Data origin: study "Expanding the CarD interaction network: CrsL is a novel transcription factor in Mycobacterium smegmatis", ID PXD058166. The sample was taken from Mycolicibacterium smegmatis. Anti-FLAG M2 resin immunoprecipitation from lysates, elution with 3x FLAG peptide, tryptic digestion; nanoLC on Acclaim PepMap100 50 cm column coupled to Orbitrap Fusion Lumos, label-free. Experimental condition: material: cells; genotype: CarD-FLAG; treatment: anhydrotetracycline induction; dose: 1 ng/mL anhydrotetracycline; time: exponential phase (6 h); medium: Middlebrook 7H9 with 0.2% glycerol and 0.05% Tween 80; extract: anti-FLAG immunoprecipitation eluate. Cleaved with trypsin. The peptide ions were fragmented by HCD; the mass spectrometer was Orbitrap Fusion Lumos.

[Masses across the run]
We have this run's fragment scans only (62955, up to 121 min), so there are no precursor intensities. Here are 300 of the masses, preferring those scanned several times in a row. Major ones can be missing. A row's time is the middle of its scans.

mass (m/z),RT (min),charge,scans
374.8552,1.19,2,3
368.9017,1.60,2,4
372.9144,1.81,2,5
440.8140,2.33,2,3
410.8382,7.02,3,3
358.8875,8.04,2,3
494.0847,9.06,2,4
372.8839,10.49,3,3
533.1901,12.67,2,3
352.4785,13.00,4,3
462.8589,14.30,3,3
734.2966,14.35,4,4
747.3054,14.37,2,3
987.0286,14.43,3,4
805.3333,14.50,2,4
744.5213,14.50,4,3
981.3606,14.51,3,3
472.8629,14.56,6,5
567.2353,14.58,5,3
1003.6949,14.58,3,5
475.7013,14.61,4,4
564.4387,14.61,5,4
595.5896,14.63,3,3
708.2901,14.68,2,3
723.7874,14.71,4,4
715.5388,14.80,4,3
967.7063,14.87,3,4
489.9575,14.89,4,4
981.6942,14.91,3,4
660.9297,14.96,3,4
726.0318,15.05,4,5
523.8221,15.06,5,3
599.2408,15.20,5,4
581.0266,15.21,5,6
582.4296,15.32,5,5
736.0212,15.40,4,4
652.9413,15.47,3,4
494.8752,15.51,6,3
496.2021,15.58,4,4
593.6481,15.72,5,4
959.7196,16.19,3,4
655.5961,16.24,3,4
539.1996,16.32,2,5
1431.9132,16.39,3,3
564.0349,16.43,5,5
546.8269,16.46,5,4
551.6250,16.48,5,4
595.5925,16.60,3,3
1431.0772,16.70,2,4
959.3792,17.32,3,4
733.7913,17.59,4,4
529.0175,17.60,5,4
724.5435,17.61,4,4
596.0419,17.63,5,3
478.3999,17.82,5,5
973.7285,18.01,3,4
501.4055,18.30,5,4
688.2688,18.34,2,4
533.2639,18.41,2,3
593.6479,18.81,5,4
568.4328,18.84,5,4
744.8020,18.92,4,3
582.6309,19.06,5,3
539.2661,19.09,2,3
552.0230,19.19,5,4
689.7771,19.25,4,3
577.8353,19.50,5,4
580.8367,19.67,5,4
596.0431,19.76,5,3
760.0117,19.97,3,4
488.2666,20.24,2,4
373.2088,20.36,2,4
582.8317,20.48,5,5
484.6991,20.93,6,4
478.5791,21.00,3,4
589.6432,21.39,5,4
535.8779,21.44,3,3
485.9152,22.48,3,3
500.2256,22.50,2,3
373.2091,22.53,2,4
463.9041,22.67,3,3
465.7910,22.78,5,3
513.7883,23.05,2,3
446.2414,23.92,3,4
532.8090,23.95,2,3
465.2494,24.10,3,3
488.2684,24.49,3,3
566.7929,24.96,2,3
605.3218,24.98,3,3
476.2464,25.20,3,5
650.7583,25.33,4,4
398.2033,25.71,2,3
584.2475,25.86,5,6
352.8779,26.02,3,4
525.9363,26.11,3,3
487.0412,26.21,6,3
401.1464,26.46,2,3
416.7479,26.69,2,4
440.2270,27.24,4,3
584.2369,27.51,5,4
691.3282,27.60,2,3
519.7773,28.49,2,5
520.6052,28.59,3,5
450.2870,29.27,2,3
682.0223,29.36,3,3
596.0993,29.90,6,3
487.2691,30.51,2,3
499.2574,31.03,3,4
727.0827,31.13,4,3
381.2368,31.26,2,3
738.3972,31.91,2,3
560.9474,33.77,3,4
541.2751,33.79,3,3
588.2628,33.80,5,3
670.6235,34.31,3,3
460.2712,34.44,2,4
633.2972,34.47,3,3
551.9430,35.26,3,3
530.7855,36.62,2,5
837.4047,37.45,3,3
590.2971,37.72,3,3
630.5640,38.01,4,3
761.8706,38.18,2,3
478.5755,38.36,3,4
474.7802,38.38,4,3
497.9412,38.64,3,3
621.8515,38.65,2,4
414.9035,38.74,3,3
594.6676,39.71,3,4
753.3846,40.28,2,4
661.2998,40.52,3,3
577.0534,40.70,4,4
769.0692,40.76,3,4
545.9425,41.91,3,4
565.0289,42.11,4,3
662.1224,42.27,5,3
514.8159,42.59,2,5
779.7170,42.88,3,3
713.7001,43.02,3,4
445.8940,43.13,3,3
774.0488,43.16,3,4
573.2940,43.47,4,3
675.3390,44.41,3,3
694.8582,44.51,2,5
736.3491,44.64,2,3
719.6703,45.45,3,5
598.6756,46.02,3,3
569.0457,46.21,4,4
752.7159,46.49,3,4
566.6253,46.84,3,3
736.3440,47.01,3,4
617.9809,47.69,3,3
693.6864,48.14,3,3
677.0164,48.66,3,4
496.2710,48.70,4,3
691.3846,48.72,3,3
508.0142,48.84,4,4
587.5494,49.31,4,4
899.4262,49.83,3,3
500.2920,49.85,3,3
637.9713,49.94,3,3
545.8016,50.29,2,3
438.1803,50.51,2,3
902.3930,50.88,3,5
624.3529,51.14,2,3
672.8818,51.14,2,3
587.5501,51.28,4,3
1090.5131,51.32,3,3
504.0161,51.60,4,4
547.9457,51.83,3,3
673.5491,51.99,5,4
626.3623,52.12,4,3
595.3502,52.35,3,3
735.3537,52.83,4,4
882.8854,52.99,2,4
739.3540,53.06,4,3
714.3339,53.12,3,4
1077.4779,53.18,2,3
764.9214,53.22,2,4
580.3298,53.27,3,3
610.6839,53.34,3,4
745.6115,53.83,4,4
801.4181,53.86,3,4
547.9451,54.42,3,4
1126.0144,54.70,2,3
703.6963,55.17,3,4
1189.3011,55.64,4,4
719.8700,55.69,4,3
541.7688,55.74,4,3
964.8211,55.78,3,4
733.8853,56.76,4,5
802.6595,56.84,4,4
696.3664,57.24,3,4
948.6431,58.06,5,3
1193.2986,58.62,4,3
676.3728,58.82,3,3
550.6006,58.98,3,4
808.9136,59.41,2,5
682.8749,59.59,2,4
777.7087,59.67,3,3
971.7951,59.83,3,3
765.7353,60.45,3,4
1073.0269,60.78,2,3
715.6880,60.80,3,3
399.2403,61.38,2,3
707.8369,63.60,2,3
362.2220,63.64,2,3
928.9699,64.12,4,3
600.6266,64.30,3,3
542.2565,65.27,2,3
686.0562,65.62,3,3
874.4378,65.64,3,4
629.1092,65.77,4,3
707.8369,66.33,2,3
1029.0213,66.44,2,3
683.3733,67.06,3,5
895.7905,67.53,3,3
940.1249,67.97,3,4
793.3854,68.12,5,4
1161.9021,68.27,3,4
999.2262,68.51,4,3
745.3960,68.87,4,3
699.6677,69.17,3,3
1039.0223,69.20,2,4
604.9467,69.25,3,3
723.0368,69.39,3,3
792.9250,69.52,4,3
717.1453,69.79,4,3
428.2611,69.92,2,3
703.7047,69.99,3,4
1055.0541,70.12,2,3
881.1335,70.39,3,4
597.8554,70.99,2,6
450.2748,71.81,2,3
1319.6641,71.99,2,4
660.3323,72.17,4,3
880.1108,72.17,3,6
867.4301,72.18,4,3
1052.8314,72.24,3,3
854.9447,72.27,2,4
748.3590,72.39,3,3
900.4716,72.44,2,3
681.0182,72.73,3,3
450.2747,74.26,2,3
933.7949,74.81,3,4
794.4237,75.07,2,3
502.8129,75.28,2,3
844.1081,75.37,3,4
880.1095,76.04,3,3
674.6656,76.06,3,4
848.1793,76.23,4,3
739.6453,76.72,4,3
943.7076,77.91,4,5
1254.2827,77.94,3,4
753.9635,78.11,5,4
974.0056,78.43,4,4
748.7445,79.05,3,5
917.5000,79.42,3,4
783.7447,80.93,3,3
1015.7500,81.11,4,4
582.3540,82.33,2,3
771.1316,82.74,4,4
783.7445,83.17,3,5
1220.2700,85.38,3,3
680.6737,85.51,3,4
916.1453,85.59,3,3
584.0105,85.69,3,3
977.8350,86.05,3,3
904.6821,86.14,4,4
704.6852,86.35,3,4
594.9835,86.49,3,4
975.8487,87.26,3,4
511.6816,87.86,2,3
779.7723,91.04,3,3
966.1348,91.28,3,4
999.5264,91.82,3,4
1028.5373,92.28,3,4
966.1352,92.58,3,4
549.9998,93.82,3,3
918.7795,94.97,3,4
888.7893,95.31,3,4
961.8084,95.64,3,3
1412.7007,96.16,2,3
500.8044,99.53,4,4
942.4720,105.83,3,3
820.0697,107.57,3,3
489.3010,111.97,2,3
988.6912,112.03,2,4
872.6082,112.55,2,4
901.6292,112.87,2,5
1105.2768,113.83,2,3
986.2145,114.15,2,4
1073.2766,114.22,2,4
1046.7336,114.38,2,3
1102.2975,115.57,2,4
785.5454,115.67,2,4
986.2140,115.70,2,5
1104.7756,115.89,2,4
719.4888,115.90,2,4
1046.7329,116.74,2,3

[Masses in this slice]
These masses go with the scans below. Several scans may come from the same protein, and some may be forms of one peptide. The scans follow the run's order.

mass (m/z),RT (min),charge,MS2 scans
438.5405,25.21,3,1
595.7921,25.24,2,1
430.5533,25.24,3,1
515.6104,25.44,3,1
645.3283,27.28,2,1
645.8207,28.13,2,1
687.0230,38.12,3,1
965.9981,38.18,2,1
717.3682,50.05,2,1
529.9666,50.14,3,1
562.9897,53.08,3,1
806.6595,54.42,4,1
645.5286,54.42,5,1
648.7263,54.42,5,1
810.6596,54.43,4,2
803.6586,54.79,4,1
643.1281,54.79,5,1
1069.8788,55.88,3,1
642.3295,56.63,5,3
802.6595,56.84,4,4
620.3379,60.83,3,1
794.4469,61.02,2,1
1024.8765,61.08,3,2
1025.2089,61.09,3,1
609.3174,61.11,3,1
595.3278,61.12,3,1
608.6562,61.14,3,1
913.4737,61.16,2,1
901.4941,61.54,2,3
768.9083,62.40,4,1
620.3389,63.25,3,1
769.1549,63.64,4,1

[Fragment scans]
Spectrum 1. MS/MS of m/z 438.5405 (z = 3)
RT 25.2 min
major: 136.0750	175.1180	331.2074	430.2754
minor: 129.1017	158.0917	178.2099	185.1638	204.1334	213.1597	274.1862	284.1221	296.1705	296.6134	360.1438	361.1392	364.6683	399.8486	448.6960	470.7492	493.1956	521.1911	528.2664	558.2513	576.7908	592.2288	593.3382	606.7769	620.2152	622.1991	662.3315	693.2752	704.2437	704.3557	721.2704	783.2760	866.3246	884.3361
Assignments: 331.2074 (y3), 136.0750 (immonium Y), 430.2754 (y4), 175.1180 (y1), 721.2704 (b7), 593.3382 (y5), 693.2752 (a7), 158.0917 (y1-NH3), 521.1911 (b5), 274.1862 (y2), 592.2288 (b6), 884.3361 (b8), 622.1991 (internal-PAD[Cation:Al]NAE), 493.1956 (a5), 866.3246 (b8-H2O), 704.2437 (b7-NH3)
Proposed peptide: VPADNAEYVGVR + an aluminium ion in place of three protons (+23.958 Da) (site open)
Probability correct: 0.90
Other contenders: none found

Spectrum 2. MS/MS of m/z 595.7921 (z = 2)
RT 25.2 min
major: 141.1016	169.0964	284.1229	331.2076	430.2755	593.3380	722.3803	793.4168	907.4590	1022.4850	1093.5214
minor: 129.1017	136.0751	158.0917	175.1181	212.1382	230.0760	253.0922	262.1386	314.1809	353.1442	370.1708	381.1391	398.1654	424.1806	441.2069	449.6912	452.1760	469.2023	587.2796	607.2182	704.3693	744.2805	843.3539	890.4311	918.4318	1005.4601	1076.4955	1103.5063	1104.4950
Against scan 1, the neutral mass is about 123.03 Da lighter. Recurring here: scan 1's y1, y3, y4 and y5. Moved by the same mass: that scan's b5 to 398.1654 (b4 here), b6 to 469.2023 (b5 here).
Assignments: 1022.4850 (y9), 141.1016 (a2), 722.3803 (y6), 1093.5214 (y10), 593.3380 (y5), 169.0964 (b2), 284.1229 (b3), 793.4168 (y7), 907.4590 (y8), 331.2076 (y3), 430.2755 (y4), 175.1181 (y1), 587.2796 (p-NH3++), 381.1391 (b4-NH3), 469.2023 (b5), 398.1654 (b4), 452.1760 (b5-NH3), 1005.4601 (y9-NH3), 1076.4955 (y10-NH3), 136.0751 (immonium Y), 314.1809 (y3-NH3), 370.1708 (a4), 441.2069 (a5), 704.3693 (y6-H2O), 890.4311 (y8-NH3), 744.2805 (b7-NH3), 158.0917 (y1-NH3), 230.0760 (internal-DN), 843.3539 (b8-NH3)
Proposed peptide: PADNAEYVGVR
Probability correct: 0.99
Other contenders: none found

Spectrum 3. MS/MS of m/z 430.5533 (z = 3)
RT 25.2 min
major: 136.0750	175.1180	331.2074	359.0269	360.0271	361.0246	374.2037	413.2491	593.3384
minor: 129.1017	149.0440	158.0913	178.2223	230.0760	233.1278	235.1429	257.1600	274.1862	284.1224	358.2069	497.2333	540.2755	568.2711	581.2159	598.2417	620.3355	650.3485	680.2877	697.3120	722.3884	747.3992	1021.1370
Relative to scan 1, the neutral mass is about 23.96 Da lighter. Shared peaks include that scan's y1, y2, y3 and y5. Shifted by that mass: scan 1's b5 to 497.2333, b6 to 568.2711, b7 to 697.3120.
Assignments: 331.2074 (y3), 175.1180 (y1), 593.3384 (y5), 136.0750 (immonium Y), 413.2491 (y4-NH3), 568.2711 (b6), 257.1600 (y2-NH3), 697.3120 (b7), 497.2333 (b5), 158.0913 (y1-NH3), 284.1224 (internal-PAD), 680.2877 (b7-NH3), 274.1862 (y2), 230.0760 (internal-DN), 540.2755 (a6), 598.2417 (internal-PADNAE)
Proposed peptide: VPADNAEYVGVR
Probability correct: 0.99
Other contenders: none found

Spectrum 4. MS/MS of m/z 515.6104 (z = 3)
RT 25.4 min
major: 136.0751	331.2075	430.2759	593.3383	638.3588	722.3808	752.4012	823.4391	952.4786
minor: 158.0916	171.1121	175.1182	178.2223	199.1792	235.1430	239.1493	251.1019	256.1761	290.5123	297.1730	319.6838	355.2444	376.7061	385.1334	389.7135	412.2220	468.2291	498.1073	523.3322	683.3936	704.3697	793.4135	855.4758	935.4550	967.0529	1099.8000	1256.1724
Relative to scan 3, the neutral mass is about 255.17 Da heavier. Shared peaks include scan 3's y1, y3 and y5. Shifted by that mass: scan 3's b5 to 752.4012 (b7 here), b6 to 823.4391 (b8 here), b7 to 952.4786 (b9 here).
Assignments: 593.3383 (y5), 331.2075 (y3), 722.3808 (y6), 430.2759 (y4), 752.4012 (b7), 638.3588 (b6), 136.0751 (immonium Y), 823.4391 (b8), 952.4786 (b9), 355.2444 (b3), 412.2220 (b8++), 175.1182 (y1), 523.3322 (b5), 376.7061 (b7++), 935.4550 (b9-NH3), 793.4135 (y7), 704.3697 (y6-H2O), 319.6838 (b6++), 239.1493 (b2-NH3), 256.1761 (b2), 468.2291 (b9-NH3++), 158.0916 (y1-NH3), 297.1730 (y5++)
Proposed peptide: VRVPADNAEYVGVR
Probability correct: 0.99
Other contenders: none found

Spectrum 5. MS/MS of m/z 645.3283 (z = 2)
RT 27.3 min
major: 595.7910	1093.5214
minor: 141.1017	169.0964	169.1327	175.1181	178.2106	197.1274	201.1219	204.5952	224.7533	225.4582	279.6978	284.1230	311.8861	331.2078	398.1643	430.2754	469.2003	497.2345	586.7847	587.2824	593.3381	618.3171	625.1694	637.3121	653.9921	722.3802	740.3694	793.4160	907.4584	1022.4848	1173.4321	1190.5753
Same neutral mass as scan 3, at another charge, but 2 min later. The peaks in common include that scan's b5, y1, y3 and y5.
Assignments: 595.7910 (y11++), 1093.5214 (y10), 722.3802 (y6), 1022.4848 (y9), 593.3381 (y5), 793.4160 (y7), 907.4584 (y8), 169.1327 (a2), 284.1230 (internal-PAD), 197.1274 (b2), 331.2078 (y3), 587.2824 (y11-NH3++), 169.0964 (internal-PA), 586.7847 (y11-H2O++), 1190.5753 (y11), 141.1017 (internal-PA-CO), 175.1181 (y1), 430.2754 (y4), 398.1643 (internal-PADN), 469.2003 (internal-PADNA), 497.2345 (b5)
Proposed peptide: VPADNAEYVGVR
Probability correct: 0.99
Other contenders: none found

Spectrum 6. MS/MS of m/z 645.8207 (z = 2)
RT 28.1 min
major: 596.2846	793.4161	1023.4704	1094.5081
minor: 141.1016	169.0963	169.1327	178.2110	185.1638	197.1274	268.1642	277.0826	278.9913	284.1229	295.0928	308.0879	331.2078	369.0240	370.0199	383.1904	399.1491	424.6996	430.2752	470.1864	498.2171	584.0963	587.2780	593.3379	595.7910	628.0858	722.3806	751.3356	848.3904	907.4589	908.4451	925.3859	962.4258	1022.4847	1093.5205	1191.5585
Relative to scan 5, the neutral mass is about 0.98 Da heavier. Recurring here: scan 5's b2, y3, y4, y5, y6 and y7. Moved by the same mass: that scan's b5 to 498.2171, y8 to 908.4451, y9 to 1023.4704, y10 to 1094.5081, y11 to 1191.5585.
Assignments: 596.2846 (y11++), 1094.5081 (y10), 793.4161 (y7), 1023.4704 (y9), 722.3806 (y6), 197.1274 (b2), 169.1327 (a2), 169.0963 (internal-PA), 284.1229 (internal-PAD), 593.3379 (y5), 908.4451 (y8), 141.1016 (internal-PA-CO), 399.1491 (internal-PADN[Deamidated]), 331.2078 (y3), 587.2780 (y11-H2O++), 1191.5585 (y11), 498.2171 (b5), 383.1904 (b4), 430.2752 (y4), 268.1642 (b3), 470.1864 (internal-PADN[Deamidated]A)
Proposed peptide: VPADN[Deamidated]AEYVGVR
Probability correct: 0.99
Other contenders: none found

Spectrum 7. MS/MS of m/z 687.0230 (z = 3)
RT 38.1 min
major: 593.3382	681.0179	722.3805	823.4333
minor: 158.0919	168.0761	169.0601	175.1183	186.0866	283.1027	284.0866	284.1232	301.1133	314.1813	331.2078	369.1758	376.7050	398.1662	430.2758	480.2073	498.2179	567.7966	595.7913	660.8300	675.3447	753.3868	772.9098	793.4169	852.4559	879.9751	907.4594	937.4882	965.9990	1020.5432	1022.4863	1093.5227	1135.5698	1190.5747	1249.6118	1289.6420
Relative to scan 4, this peptide measures about 514.24 Da heavier. Recurring here: that scan's y1, y3, y4, y5, y6 and y7.
Assignments: 681.0179 (p-H2O+++), 593.3382 (y5), 823.4333 (y15++), 722.3805 (y6), 907.4594 (y8), 879.9751 (y16++), 937.4882 (y17++), 772.9098 (y14++), 852.4559 (b8-NH3), 965.9990 (y18++), 430.2758 (y4), 753.3868 (b7-NH3), 331.2078 (y3), 793.4169 (y7), 1190.5747 (y11), 567.7966 (b11-H2O++), 1135.5698 (b11-NH3), 283.1027 (b3-H2O), 1022.4863 (y9), 175.1183 (y1), 660.8300 (b13-NH3++), 498.2179 (b5-NH3), 301.1133 (b3), 376.7050 (b7-H2O++), 595.7913 (y11++), 284.0866 (b3-NH3), 1093.5227 (y10), 1249.6118 (b12-NH3), 284.1232 (internal-PAD), 168.0761 (b2-H2O), 1020.5432 (b10-NH3), 186.0866 (b2), 314.1813 (y3-NH3), 398.1662 (internal-PADN), 158.0919 (a2), 169.0601 (b2-NH3), 1289.6420 (y12)
Proposed peptide: QGDLTVRVPADNAEYVGVR
Probability correct: 0.99
Other contenders: none found

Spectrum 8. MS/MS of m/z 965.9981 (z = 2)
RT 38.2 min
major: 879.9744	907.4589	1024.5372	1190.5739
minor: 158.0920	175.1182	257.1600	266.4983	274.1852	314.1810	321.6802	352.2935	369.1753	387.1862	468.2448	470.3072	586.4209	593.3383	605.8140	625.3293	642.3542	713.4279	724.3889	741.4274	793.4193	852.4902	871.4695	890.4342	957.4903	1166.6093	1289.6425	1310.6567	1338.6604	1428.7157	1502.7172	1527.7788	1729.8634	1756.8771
Against scan 7, the neutral mass is about 128.07 Da lighter. Shared peaks include scan 7's y1, y5, y7, y8, y11, y12 and y16++.
Assignments: 879.9744 (y16++), 907.4589 (y8), 1190.5739 (y11), 1024.5372 (b10), 957.4903 (p-NH3++), 175.1182 (y1), 593.3383 (y5), 1338.6604 (b13), 1289.6425 (y12), 642.3542 (b6), 871.4695 (y16-NH3++), 1756.8771 (b17), 387.1862 (b4), 314.1810 (y3-NH3), 1428.7157 (y13-NH3), 713.4279 (a7), 890.4342 (y8-NH3), 468.2448 (b5-H2O), 625.3293 (b6-NH3), 793.4193 (y7), 470.3072 (internal-LTVR), 1527.7788 (y14-NH3), 369.1753 (b4-H2O), 1310.6567 (a13), 741.4274 (b7), 724.3889 (b7-NH3), 257.1600 (y2-NH3), 274.1852 (y2), 158.0920 (y1-NH3)
Proposed peptide: GDLTVRVPADNAEYVGVR
Probability correct: 0.99
Other contenders: none found

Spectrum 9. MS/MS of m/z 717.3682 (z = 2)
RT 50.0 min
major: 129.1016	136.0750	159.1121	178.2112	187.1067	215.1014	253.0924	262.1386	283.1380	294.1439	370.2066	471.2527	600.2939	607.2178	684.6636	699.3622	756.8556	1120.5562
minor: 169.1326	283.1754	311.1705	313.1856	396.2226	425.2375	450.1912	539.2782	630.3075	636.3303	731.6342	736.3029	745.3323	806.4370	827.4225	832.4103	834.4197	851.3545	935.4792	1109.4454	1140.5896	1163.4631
Assignments: 215.1014 (b2), 187.1067 (a2), 294.1439 (y2), 1120.5562 (y10), 806.4370 (y7), 1140.5896 (b11), 636.3303 (y5), 935.4792 (y8)
Proposed peptide: DVVGQEGLDKVFQ
Probability correct: 0.99
Other contenders: none found

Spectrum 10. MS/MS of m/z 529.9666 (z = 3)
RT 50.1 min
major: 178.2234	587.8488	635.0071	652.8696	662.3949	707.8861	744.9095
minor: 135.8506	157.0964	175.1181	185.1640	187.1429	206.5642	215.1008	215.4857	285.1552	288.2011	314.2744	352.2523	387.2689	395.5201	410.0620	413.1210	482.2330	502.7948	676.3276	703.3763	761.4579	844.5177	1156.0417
Assignments: 744.9095 (y13++), 587.8488 (y10++), 662.3949 (y5), 707.8861 (y12-NH3++), 175.1181 (y1), 502.7948 (y8++), 288.2011 (y2), 761.4579 (y6), 387.2689 (y3), 157.0964 (b2), 285.1552 (b3)
Proposed peptide: VGQEGLDKVFQVLR
Probability correct: 0.99
Other contenders: none found

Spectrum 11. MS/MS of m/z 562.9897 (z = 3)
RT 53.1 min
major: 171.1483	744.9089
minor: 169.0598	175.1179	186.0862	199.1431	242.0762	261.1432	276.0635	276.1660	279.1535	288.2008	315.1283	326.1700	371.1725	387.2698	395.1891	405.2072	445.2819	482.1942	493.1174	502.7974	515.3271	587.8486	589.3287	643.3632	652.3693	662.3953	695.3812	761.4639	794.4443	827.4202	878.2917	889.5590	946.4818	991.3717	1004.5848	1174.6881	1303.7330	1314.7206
Compared with scan 10, this peptide measures about 99.07 Da heavier. The peaks in common include scan 10's y1, y2, y3, y5, y6, y8++, y10++ and y13++.
Assignments: 744.9089 (y13++), 171.1483 (a2), 794.4443 (y14++), 662.3953 (y5), 587.8486 (y10++), 199.1431 (b2), 652.3693 (y11++), 761.4639 (y6), 1004.5848 (y8), 1174.6881 (y10), 643.3632 (y11-H2O++), 175.1179 (y1), 889.5590 (y7), 186.0862 (internal-GQ), 387.2698 (y3), 515.3271 (y4), 1303.7330 (y11), 288.2008 (y2), 315.1283 (internal-GQE), 502.7974 (y8++), 445.2819 (y7++)
Proposed peptide: VVGQEGLDKVFQVLR
Probability correct: 0.99
Other contenders: none found

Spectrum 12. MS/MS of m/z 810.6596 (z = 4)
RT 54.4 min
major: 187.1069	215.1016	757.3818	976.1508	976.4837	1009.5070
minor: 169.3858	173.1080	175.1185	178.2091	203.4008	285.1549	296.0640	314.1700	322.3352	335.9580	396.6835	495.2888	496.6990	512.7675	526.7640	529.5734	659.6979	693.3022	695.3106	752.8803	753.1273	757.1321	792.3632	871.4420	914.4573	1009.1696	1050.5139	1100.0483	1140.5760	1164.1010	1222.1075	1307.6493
Assignments: 976.4837 (y25+++ M+1), 1009.5070 (y26+++ M+1), 976.1508 (y25+++), 187.1069 (a2), 215.1016 (b2), 757.3818 (y26++++ M+1), 792.3632 (y6), 1050.5139 (y17++), 1009.1696 (y26+++), 871.4420 (y22+++), 914.4573 (y23+++), 757.1321 (y26++++), 396.6835 (y6++), 1100.0483 (y18++), 314.1700 (b3), 1164.1010 (y19++), 1140.5760 (b11), 695.3106 (y5), 693.3022 (y11++), 285.1549 (internal-VGQ), 175.1185 (y1)
Proposed peptide: DVVGQEGLDKVFQVLRAPHTEEPTNW[Dioxidation]SR
Probability correct: 0.35
Other contenders: none found

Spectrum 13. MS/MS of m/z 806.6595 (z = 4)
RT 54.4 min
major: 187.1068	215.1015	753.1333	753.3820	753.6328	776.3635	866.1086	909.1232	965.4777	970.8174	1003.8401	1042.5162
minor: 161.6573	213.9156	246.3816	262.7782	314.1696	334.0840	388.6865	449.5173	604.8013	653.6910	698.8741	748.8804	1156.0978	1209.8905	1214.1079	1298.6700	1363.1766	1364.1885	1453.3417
Assignments: 187.1068 (a2), 970.8174 (y25+++), 215.1015 (b2), 753.6328 (y26++++ M+2), 776.3635 (y6), 1003.8401 (y26+++), 753.3820 (y26++++ M+1), 909.1232 (y23+++), 866.1086 (y22+++), 1042.5162 (y17++), 753.1333 (y26++++), 748.8804 (b14-H2O++), 1156.0978 (y19++), 1298.6700 (y22++), 388.6865 (y6++), 314.1696 (b3), 1363.1766 (y23++)
Proposed peptide: DVVGQEGLDKVFQVLRAPHTEEPTNW[Oxidation]SR
Probability correct: 0.35
Other contenders: DVVGQEGLDKVFQVLRAPHTEEP[Oxidation]TNWSR, 0.05
The peaks do not settle the modification site.

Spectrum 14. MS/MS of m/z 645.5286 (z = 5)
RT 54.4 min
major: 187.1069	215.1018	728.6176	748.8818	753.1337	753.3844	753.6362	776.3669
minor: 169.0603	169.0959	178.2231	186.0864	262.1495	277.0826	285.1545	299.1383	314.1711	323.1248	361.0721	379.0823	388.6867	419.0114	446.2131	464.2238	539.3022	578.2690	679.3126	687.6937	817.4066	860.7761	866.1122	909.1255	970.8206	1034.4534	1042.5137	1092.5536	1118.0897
Assignments: 187.1069 (a2), 748.8818 (b14-H2O++), 776.3669 (y6), 215.1018 (b2), 388.6867 (y6++), 970.8206 (y25+++), 866.1122 (y22+++), 909.1255 (y23+++), 578.2690 (y4), 1034.4534 (y8), 1042.5137 (y17++), 446.2131 (y3-H2O), 186.0864 (internal-GQ), 679.3126 (y5), 169.0959 (internal-AP), 464.2238 (y3), 314.1711 (b3), 285.1545 (internal-VGQ), 262.1495 (y2)
Proposed peptide: DVVGQEGLDKVFQVLRAPHTEEPTNW[Oxidation]SR
Probability correct: 0.40
Other contenders: none found

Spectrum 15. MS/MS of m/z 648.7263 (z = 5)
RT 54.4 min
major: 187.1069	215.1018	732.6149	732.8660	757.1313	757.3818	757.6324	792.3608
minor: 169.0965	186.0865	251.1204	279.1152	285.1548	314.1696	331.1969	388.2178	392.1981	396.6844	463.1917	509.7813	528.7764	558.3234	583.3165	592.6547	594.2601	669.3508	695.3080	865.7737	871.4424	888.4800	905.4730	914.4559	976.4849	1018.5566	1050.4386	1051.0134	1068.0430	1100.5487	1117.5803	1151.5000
Assignments: 187.1069 (a2), 792.3608 (y6), 215.1018 (b2), 396.6844 (y6++), 914.4559 (y23+++), 871.4424 (y22+++), 594.2601 (y4), 695.3080 (y5), 1050.4386 (y8), 285.1548 (internal-VGQ), 1151.5000 (y9), 314.1696 (b3), 463.1917 (y3-NH3)
Proposed peptide: DVVGQEGLDKVFQVLRAPHTEEPTNW[Dioxidation]SR
Probability correct: 0.40
Other contenders: none found

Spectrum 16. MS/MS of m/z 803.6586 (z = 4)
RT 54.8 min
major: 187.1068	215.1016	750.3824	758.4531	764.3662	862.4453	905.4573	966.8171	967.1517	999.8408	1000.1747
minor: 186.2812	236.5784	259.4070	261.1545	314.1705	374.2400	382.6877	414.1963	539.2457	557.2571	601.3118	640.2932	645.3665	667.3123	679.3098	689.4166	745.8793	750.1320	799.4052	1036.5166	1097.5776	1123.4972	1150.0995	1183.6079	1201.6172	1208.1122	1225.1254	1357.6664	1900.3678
Assignments: 967.1517 (y25+++ M+1), 1000.1747 (y26+++ M+1), 187.1068 (a2), 966.8171 (y25+++), 215.1016 (b2), 764.3662 (y6), 750.3824 (y26++++ M+1), 999.8408 (y26+++), 799.4052 (p-NH3++++), 1036.5166 (y17++), 750.1320 (y26++++), 382.6877 (y6++), 314.1705 (b3), 1150.0995 (y19++), 667.3123 (y5), 679.3098 (y11++), 1123.4972 (y9), 414.1963 (internal-VGQE)
Proposed peptide: DVVGQEGLDKVFQVLRAPHTEEPTNW[Trp->Kynurenin]SR
Probability correct: 0.35
Other contenders: none found

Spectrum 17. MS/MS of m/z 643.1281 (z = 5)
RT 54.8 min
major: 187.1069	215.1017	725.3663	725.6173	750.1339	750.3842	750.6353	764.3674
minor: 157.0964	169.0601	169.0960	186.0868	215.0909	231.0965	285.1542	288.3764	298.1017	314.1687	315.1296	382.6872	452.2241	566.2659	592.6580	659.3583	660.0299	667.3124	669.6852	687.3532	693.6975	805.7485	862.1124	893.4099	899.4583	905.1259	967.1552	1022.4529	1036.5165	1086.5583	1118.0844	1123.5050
Assignments: 187.1069 (a2), 215.1017 (b2), 764.3674 (y6), 905.1259 (y23+++), 382.6872 (y6++), 862.1124 (y22+++), 893.4099 (y7), 566.2659 (y4), 1036.5165 (y17++), 186.0868 (internal-GQ), 452.2241 (y3), 667.3124 (y5), 1123.5050 (y9), 1022.4529 (y8), 231.0965 (internal-TE), 169.0960 (internal-AP), 285.1542 (internal-VGQ), 314.1687 (b3), 157.0964 (internal-VG), 315.1296 (internal-GQE)
Proposed peptide: DVVGQEGLDKVFQVLRAPHTEEPTNW[Trp->Kynurenin]SR
Probability correct: 0.40
Other contenders: none found

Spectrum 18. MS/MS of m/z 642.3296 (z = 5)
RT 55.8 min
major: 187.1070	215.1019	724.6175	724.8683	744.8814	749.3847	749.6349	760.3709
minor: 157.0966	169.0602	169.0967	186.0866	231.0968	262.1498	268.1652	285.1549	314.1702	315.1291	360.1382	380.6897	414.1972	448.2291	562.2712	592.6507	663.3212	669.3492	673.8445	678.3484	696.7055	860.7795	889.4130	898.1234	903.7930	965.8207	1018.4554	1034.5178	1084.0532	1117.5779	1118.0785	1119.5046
Assignments: 187.1070 (a2), 749.3847 (b14-NH3++), 215.1019 (b2), 760.3709 (y6), 860.7795 (y22+++), 903.7930 (y23+++), 380.6897 (y6++), 889.4130 (y7), 1018.4554 (y8), 1034.5178 (y17++), 562.2712 (y4), 186.0866 (internal-GQ), 285.1549 (internal-VGQ), 1084.0532 (y18++), 663.3212 (y5), 1119.5046 (y9), 169.0967 (internal-AP), 314.1702 (b3), 231.0968 (internal-TE), 448.2291 (y3), 414.1972 (internal-VGQE), 315.1291 (internal-GQE), 360.1382 (internal-TEE), 262.1498 (y2), 157.0966 (internal-VG)
Proposed peptide: DVVGQEGLDKVFQVLRAPHTEEPTNWSR
Probability correct: 0.99
Other contenders: none found

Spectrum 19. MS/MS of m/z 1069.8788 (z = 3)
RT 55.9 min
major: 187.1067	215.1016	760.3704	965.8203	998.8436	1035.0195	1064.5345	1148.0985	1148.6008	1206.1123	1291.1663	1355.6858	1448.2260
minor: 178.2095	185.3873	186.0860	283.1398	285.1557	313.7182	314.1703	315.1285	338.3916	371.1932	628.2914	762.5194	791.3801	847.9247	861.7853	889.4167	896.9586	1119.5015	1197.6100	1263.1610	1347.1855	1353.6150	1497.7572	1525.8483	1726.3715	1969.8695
Same neutral mass as scan 18, in a different charge state and at about the same time. Recurring here: that scan's b2, b3, y6, y7 and y9.
Assignments: 1148.6008 (y19++ M+1), 215.1016 (b2), 187.1067 (a2), 760.3704 (y6), 1148.0985 (y19++), 1497.7572 (b14-NH3), 1353.6150 (y11), 889.4167 (y7), 314.1703 (b3), 896.9586 (y15++), 285.1557 (internal-VGQ), 315.1285 (internal-GQE), 1119.5015 (y9), 628.2914 (b6), 371.1932 (b4)
Proposed peptide: DVVGQEGLDKVFQVLRAPHTEEPTNWSR
Probability correct: 0.90
Other contenders: none found

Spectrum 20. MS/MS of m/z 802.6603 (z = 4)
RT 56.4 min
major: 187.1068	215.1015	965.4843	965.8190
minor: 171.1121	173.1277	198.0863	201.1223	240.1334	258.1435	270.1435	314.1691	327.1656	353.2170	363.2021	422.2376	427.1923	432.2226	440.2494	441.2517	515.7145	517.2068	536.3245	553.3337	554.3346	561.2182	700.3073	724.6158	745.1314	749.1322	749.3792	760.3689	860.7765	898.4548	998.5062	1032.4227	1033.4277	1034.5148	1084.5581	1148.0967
Same neutral mass as scan 18, in a different charge state. The peaks in common include scan 18's b2, b3, y6, y17++ and y22+++.
Assignments: 965.8190 (y25+++ M+1), 965.4843 (y25+++), 187.1068 (a2), 215.1015 (b2), 998.5062 (y26+++), 760.3689 (y6), 860.7765 (y22+++), 1034.5148 (y17++), 749.3792 (b14-NH3++), 749.1322 (y26++++), 1148.0967 (y19++), 314.1691 (b3)
Proposed peptide: DVVGQEGLDKVFQVLRAPHTEEPTNWSR
Probability correct: 0.60
Other contenders: none found

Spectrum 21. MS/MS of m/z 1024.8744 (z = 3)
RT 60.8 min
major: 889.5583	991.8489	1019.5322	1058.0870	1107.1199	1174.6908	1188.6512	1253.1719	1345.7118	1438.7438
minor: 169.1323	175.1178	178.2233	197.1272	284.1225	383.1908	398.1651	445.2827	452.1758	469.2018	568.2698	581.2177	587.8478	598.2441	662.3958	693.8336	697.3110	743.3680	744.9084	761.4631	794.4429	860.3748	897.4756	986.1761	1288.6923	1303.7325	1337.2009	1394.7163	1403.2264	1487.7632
Against scan 11, the neutral mass is about 1385.65 Da heavier. Shared peaks include scan 11's y6, y7, y7++, y10, y10++, y11, y13++ and y14++.
Assignments: 991.8489 (y27+++), 1438.7438 (y26++), 1188.6512 (y21++), 889.5583 (y7), 1253.1719 (y22++), 1345.7118 (y24++), 1107.1199 (y20++), 1174.6908 (y10), 1288.6923 (y23++), 1403.2264 (y25++), 662.3958 (y5), 761.4631 (y6), 744.9084 (y13++), 284.1225 (internal-PAD), 197.1272 (b2), 169.1323 (a2), 587.8478 (y10++), 469.2018 (internal-PADNA), 1303.7325 (y11), 445.2827 (y7++), 175.1178 (y1), 598.2441 (internal-PADNAE), 693.8336 (b13++), 398.1651 (internal-PADN), 383.1908 (b4), 1394.7163 (y25-NH3++), 860.3748 (b8), 794.4429 (y14++), 743.3680 (b14++), 1337.2009 (y24-NH3++), 697.3110 (b7), 568.2698 (b6)
Proposed peptide: VPADNAEYVGVRDVVGQEGLDKVFQVLR
Probability correct: 0.99
Other contenders: none found

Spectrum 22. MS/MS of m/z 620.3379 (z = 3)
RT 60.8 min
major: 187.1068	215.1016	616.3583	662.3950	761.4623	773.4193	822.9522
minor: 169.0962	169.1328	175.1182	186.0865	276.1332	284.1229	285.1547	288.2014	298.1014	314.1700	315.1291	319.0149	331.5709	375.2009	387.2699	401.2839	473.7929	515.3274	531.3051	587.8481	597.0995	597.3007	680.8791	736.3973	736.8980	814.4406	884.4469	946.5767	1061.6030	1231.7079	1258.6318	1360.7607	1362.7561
Compared with scan 11, this peptide measures about 172.04 Da heavier. Recurring here: scan 11's y1, y2, y3, y4, y5 and y6. Moved by the same mass, divided by the ion's charge: that scan's y7 to 1061.6030 (y8 here), y7++ to 531.3051 (y8++ here).
Assignments: 187.1068 (a2), 773.4193 (y13++), 822.9522 (y14++), 662.3950 (y5), 215.1016 (b2), 761.4623 (y6), 616.3583 (y10++), 515.3274 (y4), 680.8791 (y11++), 946.5767 (y7), 736.8980 (y12-NH3++ M+1), 736.3973 (y12-NH3++), 175.1182 (y1), 1061.6030 (y8), 387.2699 (y3), 587.8481 (y9++), 1231.7079 (y10), 276.1332 (internal-FQ), 288.2014 (y2), 285.1547 (internal-VGQ), 531.3051 (y8++), 375.2009 (internal-VFQ), 314.1700 (b3), 814.4406 (y14-NH3++), 186.0865 (internal-GQ), 1360.7607 (y11), 473.7929 (y7++), 315.1291 (internal-GQE)
Proposed peptide: DVVGQEGLDK[Carbamidomethyl]VFQVLR
Probability correct: 0.90
Other contenders: none found

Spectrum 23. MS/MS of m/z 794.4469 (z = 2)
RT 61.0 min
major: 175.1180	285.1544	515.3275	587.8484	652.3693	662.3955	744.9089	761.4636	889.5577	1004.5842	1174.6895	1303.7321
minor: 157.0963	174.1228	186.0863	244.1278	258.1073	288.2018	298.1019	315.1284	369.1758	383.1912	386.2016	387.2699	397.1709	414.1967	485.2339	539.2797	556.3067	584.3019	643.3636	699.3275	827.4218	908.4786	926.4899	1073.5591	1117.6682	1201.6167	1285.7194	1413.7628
Same neutral mass as scan 10, in a different charge state, but 11 min later. Shared peaks include that scan's b3, y1, y2, y3, y5, y6, y10++ and y13++.
Assignments: 1004.5842 (y8), 744.9089 (y13++), 662.3955 (y5), 1174.6895 (y10), 889.5577 (y7), 761.4636 (y6), 175.1180 (y1), 285.1544 (b3), 652.3693 (y11++), 587.8484 (y10++), 1303.7321 (y11), 515.3275 (y4), 1117.6682 (y9), 387.2699 (y3), 414.1967 (b4), 926.4899 (b9), 288.2018 (y2), 315.1284 (internal-GQE), 699.3275 (b7), 186.0863 (internal-GQ), 258.1073 (internal-QE), 643.3636 (y11-H2O++), 827.4218 (b8), 157.0963 (b2), 244.1278 (internal-DK), 556.3067 (a6), 1285.7194 (y11-H2O), 397.1709 (b4-NH3), 908.4786 (b9-H2O), 584.3019 (b6), 1073.5591 (b10), 1413.7628 (b13), 386.2016 (a4), 1201.6167 (b11)
Proposed peptide: VGQEGLDKVFQVLR
Probability correct: 0.99
Other contenders: none found

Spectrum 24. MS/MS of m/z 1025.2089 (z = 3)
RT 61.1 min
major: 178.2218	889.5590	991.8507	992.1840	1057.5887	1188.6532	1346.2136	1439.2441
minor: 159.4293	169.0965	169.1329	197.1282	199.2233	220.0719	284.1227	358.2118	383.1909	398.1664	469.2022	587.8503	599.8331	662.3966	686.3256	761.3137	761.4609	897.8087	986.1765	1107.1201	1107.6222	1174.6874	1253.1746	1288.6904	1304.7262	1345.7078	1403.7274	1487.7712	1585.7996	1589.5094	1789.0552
Relative to scan 21, the neutral mass is about 1.00 Da heavier. Recurring here: scan 21's y6, y7, y10, y10++, y20++, y21++, y22++ and y23++. Moved by the same mass, divided by the ion's charge: scan 21's y24++ to 1346.2136, y25++ to 1403.7274, y26++ to 1439.2441, y27+++ to 992.1840.
Assignments: 992.1840 (y27+++), 1439.2441 (y26++), 889.5590 (y7), 1346.2136 (y24++), 1188.6532 (y21++), 1057.5887 (y19++), 1253.1746 (y22++), 1107.6222 (y20++ M+1), 1403.7274 (y25++), 1487.7712 (y27++), 662.3966 (y5), 1174.6874 (y10), 169.1329 (a2), 383.1909 (b4), 587.8503 (y10++), 1288.6904 (y23++), 761.4609 (y6), 1107.1201 (y20++), 284.1227 (internal-PAD), 169.0965 (internal-PA), 1585.7996 (b15), 197.1282 (b2)
Proposed peptide: VPADN[Deamidated]AEYVGVRDVVGQEGLDKVFQVLR
Probability correct: 0.65
Other contenders: VPADNAEYVGVRDVVGQEGLDKVFQVLR isolated at M+1, 0.25
Either deamidation, or the instrument picked a heavier isotope.

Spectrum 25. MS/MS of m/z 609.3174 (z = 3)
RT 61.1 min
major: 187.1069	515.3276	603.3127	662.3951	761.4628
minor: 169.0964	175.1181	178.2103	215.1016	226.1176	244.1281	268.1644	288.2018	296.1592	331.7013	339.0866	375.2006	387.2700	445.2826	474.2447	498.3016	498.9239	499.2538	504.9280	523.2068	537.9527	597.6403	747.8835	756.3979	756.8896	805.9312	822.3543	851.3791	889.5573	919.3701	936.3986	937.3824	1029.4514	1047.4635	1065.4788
Compared with scan 22, the neutral mass is about 33.06 Da lighter. The peaks in common include scan 22's b2, y1, y2, y3, y4, y5 and y6. Shifted by that mass, divided by the ion's charge: scan 22's y13++ to 756.8896.
Assignments: 662.3951 (y5), 603.3127 (p-H2O+++), 515.3276 (y4), 187.1069 (a2), 761.4628 (y6), 387.2700 (y3), 215.1016 (b2), 756.8896 (y13++), 537.9527 (y14+++), 504.9280 (y13+++), 175.1181 (y1), 288.2018 (y2), 747.8835 (y13-H2O++), 498.3016 (y4-NH3), 889.5573 (y7), 937.3824 (b9), 445.2826 (y7++), 822.3543 (b8), 499.2538 (b5), 919.3701 (b9-H2O), 296.1592 (b3-H2O), 331.7013 (y5++), 244.1281 (internal-DK), 1065.4788 (b10), 1047.4635 (b10-H2O), 375.2006 (internal-VFQ), 339.0866 (internal-GQE[Cation:Al])
Proposed peptide: DVVGQEGLDKVFQVLR with an aluminium ion in place of three protons (+23.958 Da); the site is not settled
Probability correct: 0.90
Other contenders: none found

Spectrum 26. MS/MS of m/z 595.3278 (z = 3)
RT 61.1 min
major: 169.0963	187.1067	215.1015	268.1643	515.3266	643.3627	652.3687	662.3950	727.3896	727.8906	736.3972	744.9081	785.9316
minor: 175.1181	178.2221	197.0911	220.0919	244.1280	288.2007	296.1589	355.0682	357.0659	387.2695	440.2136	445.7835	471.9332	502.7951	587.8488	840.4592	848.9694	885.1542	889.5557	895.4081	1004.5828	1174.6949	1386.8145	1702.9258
Compared with scan 22, the neutral mass is about 75.03 Da lighter. Shared peaks include that scan's y1, y2, y3, y4 and y5.
Assignments: 662.3950 (y5), 736.3972 (y13-NH3++), 744.9081 (y13++), 785.9316 (y14-NH3++), 268.1643 (a3), 652.3687 (y11++), 169.0963 (a2), 515.3266 (y4), 643.3627 (y11-H2O++), 587.8488 (y10++), 1004.5828 (y8), 175.1181 (y1), 889.5557 (y7), 197.0911 (b2), 387.2695 (y3), 296.1589 (b3), 1174.6949 (y10), 244.1280 (internal-DK), 502.7951 (y8++), 288.2007 (y2), 895.4081 (b9)
Proposed peptide: D[Dehydrated]VVGQEGLDKVFQVLR
Probability correct: 0.85
Other contenders: none found

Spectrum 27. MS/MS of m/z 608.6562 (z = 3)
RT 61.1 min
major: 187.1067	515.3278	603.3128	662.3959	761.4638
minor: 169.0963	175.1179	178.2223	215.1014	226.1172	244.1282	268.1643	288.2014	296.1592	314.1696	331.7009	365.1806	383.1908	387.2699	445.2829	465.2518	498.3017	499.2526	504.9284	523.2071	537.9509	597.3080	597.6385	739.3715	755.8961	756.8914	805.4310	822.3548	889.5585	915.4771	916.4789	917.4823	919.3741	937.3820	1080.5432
Compared with scan 22, this peptide measures about 35.05 Da lighter. Recurring here: that scan's b2, b3, y1, y2, y3, y4, y5 and y6. Shifted by that mass, divided by the ion's charge: that scan's y13++ to 755.8961, y14++ to 805.4310.
Assignments: 662.3959 (y5), 761.4638 (y6), 515.3278 (y4), 187.1067 (a2), 805.4310 (y14++), 387.2699 (y3), 215.1014 (b2), 755.8961 (y13++), 175.1179 (y1), 445.2829 (y7++), 889.5585 (y7), 288.2014 (y2), 296.1592 (b3-H2O), 498.3017 (y4-NH3), 244.1282 (internal-DK), 331.7009 (y5++), 499.2526 (b5), 314.1696 (b3)
Proposed peptide: DVVGQEGLDKVFQVLR + a sodium ion in place of a proton (+21.982 Da) (site open)
Probability correct: 0.90
Other contenders: none found

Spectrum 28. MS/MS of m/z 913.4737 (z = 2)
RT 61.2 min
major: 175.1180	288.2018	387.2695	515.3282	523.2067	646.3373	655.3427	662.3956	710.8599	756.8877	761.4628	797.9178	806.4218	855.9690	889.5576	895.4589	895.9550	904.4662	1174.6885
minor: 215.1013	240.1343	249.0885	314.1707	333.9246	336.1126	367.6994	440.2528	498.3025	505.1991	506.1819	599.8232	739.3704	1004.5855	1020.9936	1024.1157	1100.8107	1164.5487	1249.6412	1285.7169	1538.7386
Same neutral mass as scan 25, in a different charge state and at about the same time. The peaks in common include scan 25's y1, y2, y3, y4, y5, y6, y7 and y13++.
Assignments: 904.4662 (p-H2O++), 662.3956 (y5), 288.2018 (y2), 387.2695 (y3), 175.1180 (y1), 761.4628 (y6), 515.3282 (y4), 806.4218 (y14++), 655.3427 (y11-H2O++), 889.5576 (y7), 756.8877 (y13++), 1174.6885 (y10), 498.3025 (y4-NH3), 1004.5855 (y8), 314.1707 (b3), 1538.7386 (b14), 215.1013 (b2), 1164.5487 (b11)
Proposed peptide: DVVGQEGLDKVFQVLR, carrying an aluminium ion in place of three protons (+23.958 Da) at an undetermined site
Probability correct: 0.90
Other contenders: none found

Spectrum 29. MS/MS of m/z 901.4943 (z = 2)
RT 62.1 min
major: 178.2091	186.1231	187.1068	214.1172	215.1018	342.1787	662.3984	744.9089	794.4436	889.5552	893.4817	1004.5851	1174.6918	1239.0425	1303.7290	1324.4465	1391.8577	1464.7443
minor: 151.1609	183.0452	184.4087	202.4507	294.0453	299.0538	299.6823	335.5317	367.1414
Compared with scan 22, this peptide measures about 57.02 Da lighter. Shared peaks include that scan's b2 and y5. Moved by the same mass, divided by the ion's charge: that scan's y7 to 889.5552, y8 to 1004.5851, y10 to 1174.6918, y11 to 1303.7290, y13++ to 744.9089.
Assignments: 744.9089 (y13++), 1174.6918 (y10), 794.4436 (y14++), 1004.5851 (y8), 662.3984 (y5), 889.5552 (y7), 1303.7290 (y11), 187.1068 (a2), 215.1018 (b2)
Proposed peptide: DVVGQEGLDKVFQVLR
Probability correct: 0.90
Other contenders: none found

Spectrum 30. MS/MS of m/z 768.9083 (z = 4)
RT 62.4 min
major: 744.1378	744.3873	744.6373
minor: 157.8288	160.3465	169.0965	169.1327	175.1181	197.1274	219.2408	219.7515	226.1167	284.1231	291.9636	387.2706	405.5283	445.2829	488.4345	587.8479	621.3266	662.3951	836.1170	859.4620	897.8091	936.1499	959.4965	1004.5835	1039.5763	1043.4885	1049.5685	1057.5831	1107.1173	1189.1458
The same neutral mass as scan 21, in a different charge state, but 2 min later. Shared peaks include scan 21's b2, y1, y5, y7++, y10++ and y20++.
Assignments: 744.6373 (y27++++ M+2), 744.3873 (y27++++ M+1), 744.1378 (y27++++), 662.3951 (y5), 959.4965 (y26+++), 587.8479 (y10++), 197.1274 (b2), 1057.5831 (y19++), 1004.5835 (y8), 859.4620 (y23+++), 284.1231 (internal-PAD), 445.2829 (y7++), 169.1327 (a2), 1107.1173 (y20++), 175.1181 (y1), 387.2706 (y3)
Proposed peptide: VPADNAEYVGVRDVVGQEGLDKVFQVLR
Probability correct: 0.90
Other contenders: none found

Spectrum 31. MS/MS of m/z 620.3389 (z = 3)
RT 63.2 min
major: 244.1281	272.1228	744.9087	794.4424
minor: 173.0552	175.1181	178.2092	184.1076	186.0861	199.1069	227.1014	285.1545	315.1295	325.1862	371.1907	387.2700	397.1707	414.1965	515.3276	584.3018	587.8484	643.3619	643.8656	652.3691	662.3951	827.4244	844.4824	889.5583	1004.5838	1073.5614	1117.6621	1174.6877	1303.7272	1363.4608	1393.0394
The same precursor as scan 22, but 2 min later. A modification may sit on another residue here, which would move the fragments between the two sites. Shared peaks include that scan's y1, y3, y4 and y5.
Assignments: 794.4424 (y14++), 244.1281 (a2), 744.9087 (y13++), 272.1228 (b2), 662.3951 (y5), 1004.5838 (y8), 1174.6877 (y10), 889.5583 (y7), 587.8484 (y10++), 652.3691 (y11++), 515.3276 (y4), 175.1181 (y1), 1303.7272 (y11), 285.1545 (internal-VGQ), 371.1907 (b3), 1117.6621 (y9), 414.1965 (internal-VGQE), 387.2700 (y3), 643.3619 (y11-H2O++), 173.0552 (b1), 186.0861 (internal-GQ), 315.1295 (internal-GQE)
Proposed peptide: [Carbamidomethyl]-DVVGQEGLDKVFQVLR
Probability correct: 0.85
Other contenders: none found

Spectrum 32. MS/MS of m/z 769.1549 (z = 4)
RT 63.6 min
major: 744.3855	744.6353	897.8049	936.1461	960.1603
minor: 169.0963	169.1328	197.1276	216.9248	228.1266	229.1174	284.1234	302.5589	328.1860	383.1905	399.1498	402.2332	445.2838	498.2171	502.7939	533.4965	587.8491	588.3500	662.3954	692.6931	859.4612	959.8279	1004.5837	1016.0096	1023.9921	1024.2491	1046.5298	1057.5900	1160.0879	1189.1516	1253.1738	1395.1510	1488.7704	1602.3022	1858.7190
Relative to scan 30, this peptide measures about 0.99 Da heavier. Recurring here: scan 30's b2, y5, y7++, y8, y10++, y19++ and y23+++. Moved by the same mass, divided by the ion's charge: that scan's y26+++ to 959.8279, y27++++ to 744.3855.
Assignments: 744.6353 (y27++++ M+1), 744.3855 (y27++++), 960.1603 (y26+++ M+1), 936.1461 (y25+++), 897.8049 (y24+++), 959.8279 (y26+++), 859.4612 (y23+++), 662.3954 (y5), 399.1498 (internal-PADN[Deamidated]), 445.2838 (y7++), 284.1234 (internal-PAD), 169.1328 (a2), 1004.5837 (y8), 498.2171 (b5), 197.1276 (b2), 588.3500 (y10++ M+1), 587.8491 (y10++), 1057.5900 (y19++), 383.1905 (b4), 502.7939 (y8++), 1253.1738 (y22++)
Proposed peptide: VPADN[Deamidated]AEYVGVRDVVGQEGLDKVFQVLR
Probability correct: 0.85
Other contenders: none found

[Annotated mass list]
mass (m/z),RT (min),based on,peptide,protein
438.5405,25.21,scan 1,"VPADNAEYVGVR, carrying an aluminium ion in place of three protons (+23.958 Da) at an undetermined site",carD
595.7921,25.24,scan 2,PADNAEYVGVR,carD
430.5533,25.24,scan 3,VPADNAEYVGVR,carD
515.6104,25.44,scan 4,VRVPADNAEYVGVR,carD
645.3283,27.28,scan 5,VPADNAEYVGVR,carD
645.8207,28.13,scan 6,VPADN[Deamidated]AEYVGVR,carD
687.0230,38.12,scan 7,QGDLTVRVPADNAEYVGVR,carD
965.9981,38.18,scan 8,GDLTVRVPADNAEYVGVR,carD
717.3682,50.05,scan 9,DVVGQEGLDKVFQ,carD
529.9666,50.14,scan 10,VGQEGLDKVFQVLR,carD
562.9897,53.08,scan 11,VVGQEGLDKVFQVLR,carD
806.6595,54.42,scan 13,DVVGQEGLDKVFQVLRAPHTEEPTNW[Oxidation]SR (only a guess),"carD, if the peptide is right"
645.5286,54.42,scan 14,DVVGQEGLDKVFQVLRAPHTEEPTNW[Oxidation]SR (only a guess),"carD, if the peptide is right"
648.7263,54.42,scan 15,DVVGQEGLDKVFQVLRAPHTEEPTNW[Dioxidation]SR (only a guess),"carD, if the peptide is right"
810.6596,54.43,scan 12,DVVGQEGLDKVFQVLRAPHTEEPTNW[Dioxidation]SR (only a guess),"carD, if the peptide is right"
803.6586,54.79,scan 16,DVVGQEGLDKVFQVLRAPHTEEPTNW[Trp->Kynurenin]SR (only a guess),"carD, if the peptide is right"
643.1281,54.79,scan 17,DVVGQEGLDKVFQVLRAPHTEEPTNW[Trp->Kynurenin]SR (only a guess),"carD, if the peptide is right"
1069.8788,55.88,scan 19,DVVGQEGLDKVFQVLRAPHTEEPTNWSR,carD
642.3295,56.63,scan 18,DVVGQEGLDKVFQVLRAPHTEEPTNWSR,carD
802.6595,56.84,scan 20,DVVGQEGLDKVFQVLRAPHTEEPTNWSR (uncertain),"carD, if the peptide is right"
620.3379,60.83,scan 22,DVVGQEGLDK[Carbamidomethyl]VFQVLR,carD
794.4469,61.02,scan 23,VGQEGLDKVFQVLR,carD
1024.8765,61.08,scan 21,VPADNAEYVGVRDVVGQEGLDKVFQVLR,carD
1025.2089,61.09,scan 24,VPADN[Deamidated]AEYVGVRDVVGQEGLDKVFQVLR (uncertain),carD
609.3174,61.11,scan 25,"DVVGQEGLDKVFQVLR and an aluminium ion in place of three protons (+23.958 Da), position not fixed by the fragments",carD
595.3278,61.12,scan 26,D[Dehydrated]VVGQEGLDKVFQVLR,carD
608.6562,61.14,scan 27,DVVGQEGLDKVFQVLR with a sodium ion in place of a proton (+21.982 Da); the site is not settled,carD
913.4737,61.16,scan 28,"DVVGQEGLDKVFQVLR, carrying an aluminium ion in place of three protons (+23.958 Da) at an undetermined site",carD
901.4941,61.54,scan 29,DVVGQEGLDKVFQVLR,carD
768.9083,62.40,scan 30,VPADNAEYVGVRDVVGQEGLDKVFQVLR,carD
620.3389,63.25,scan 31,[Carbamidomethyl]-DVVGQEGLDKVFQVLR,carD
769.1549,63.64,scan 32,VPADN[Deamidated]AEYVGVRDVVGQEGLDKVFQVLR,carD

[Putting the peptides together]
- Scans 1, 2, 3, 4, 5, 6, 7, 8, 9, 10, 11, 18, 19, 21, 22, 23, 24, 25, 26, 27, 28, 29, 30, 31 and 32: 11 peptides of RNA polymerase-binding transcription factor CarD (carD, A0R561). These scans cover residues 41-87 of its 162 residues. Scans 12, 13, 14, 15, 16, 17 and 20 may belong here too.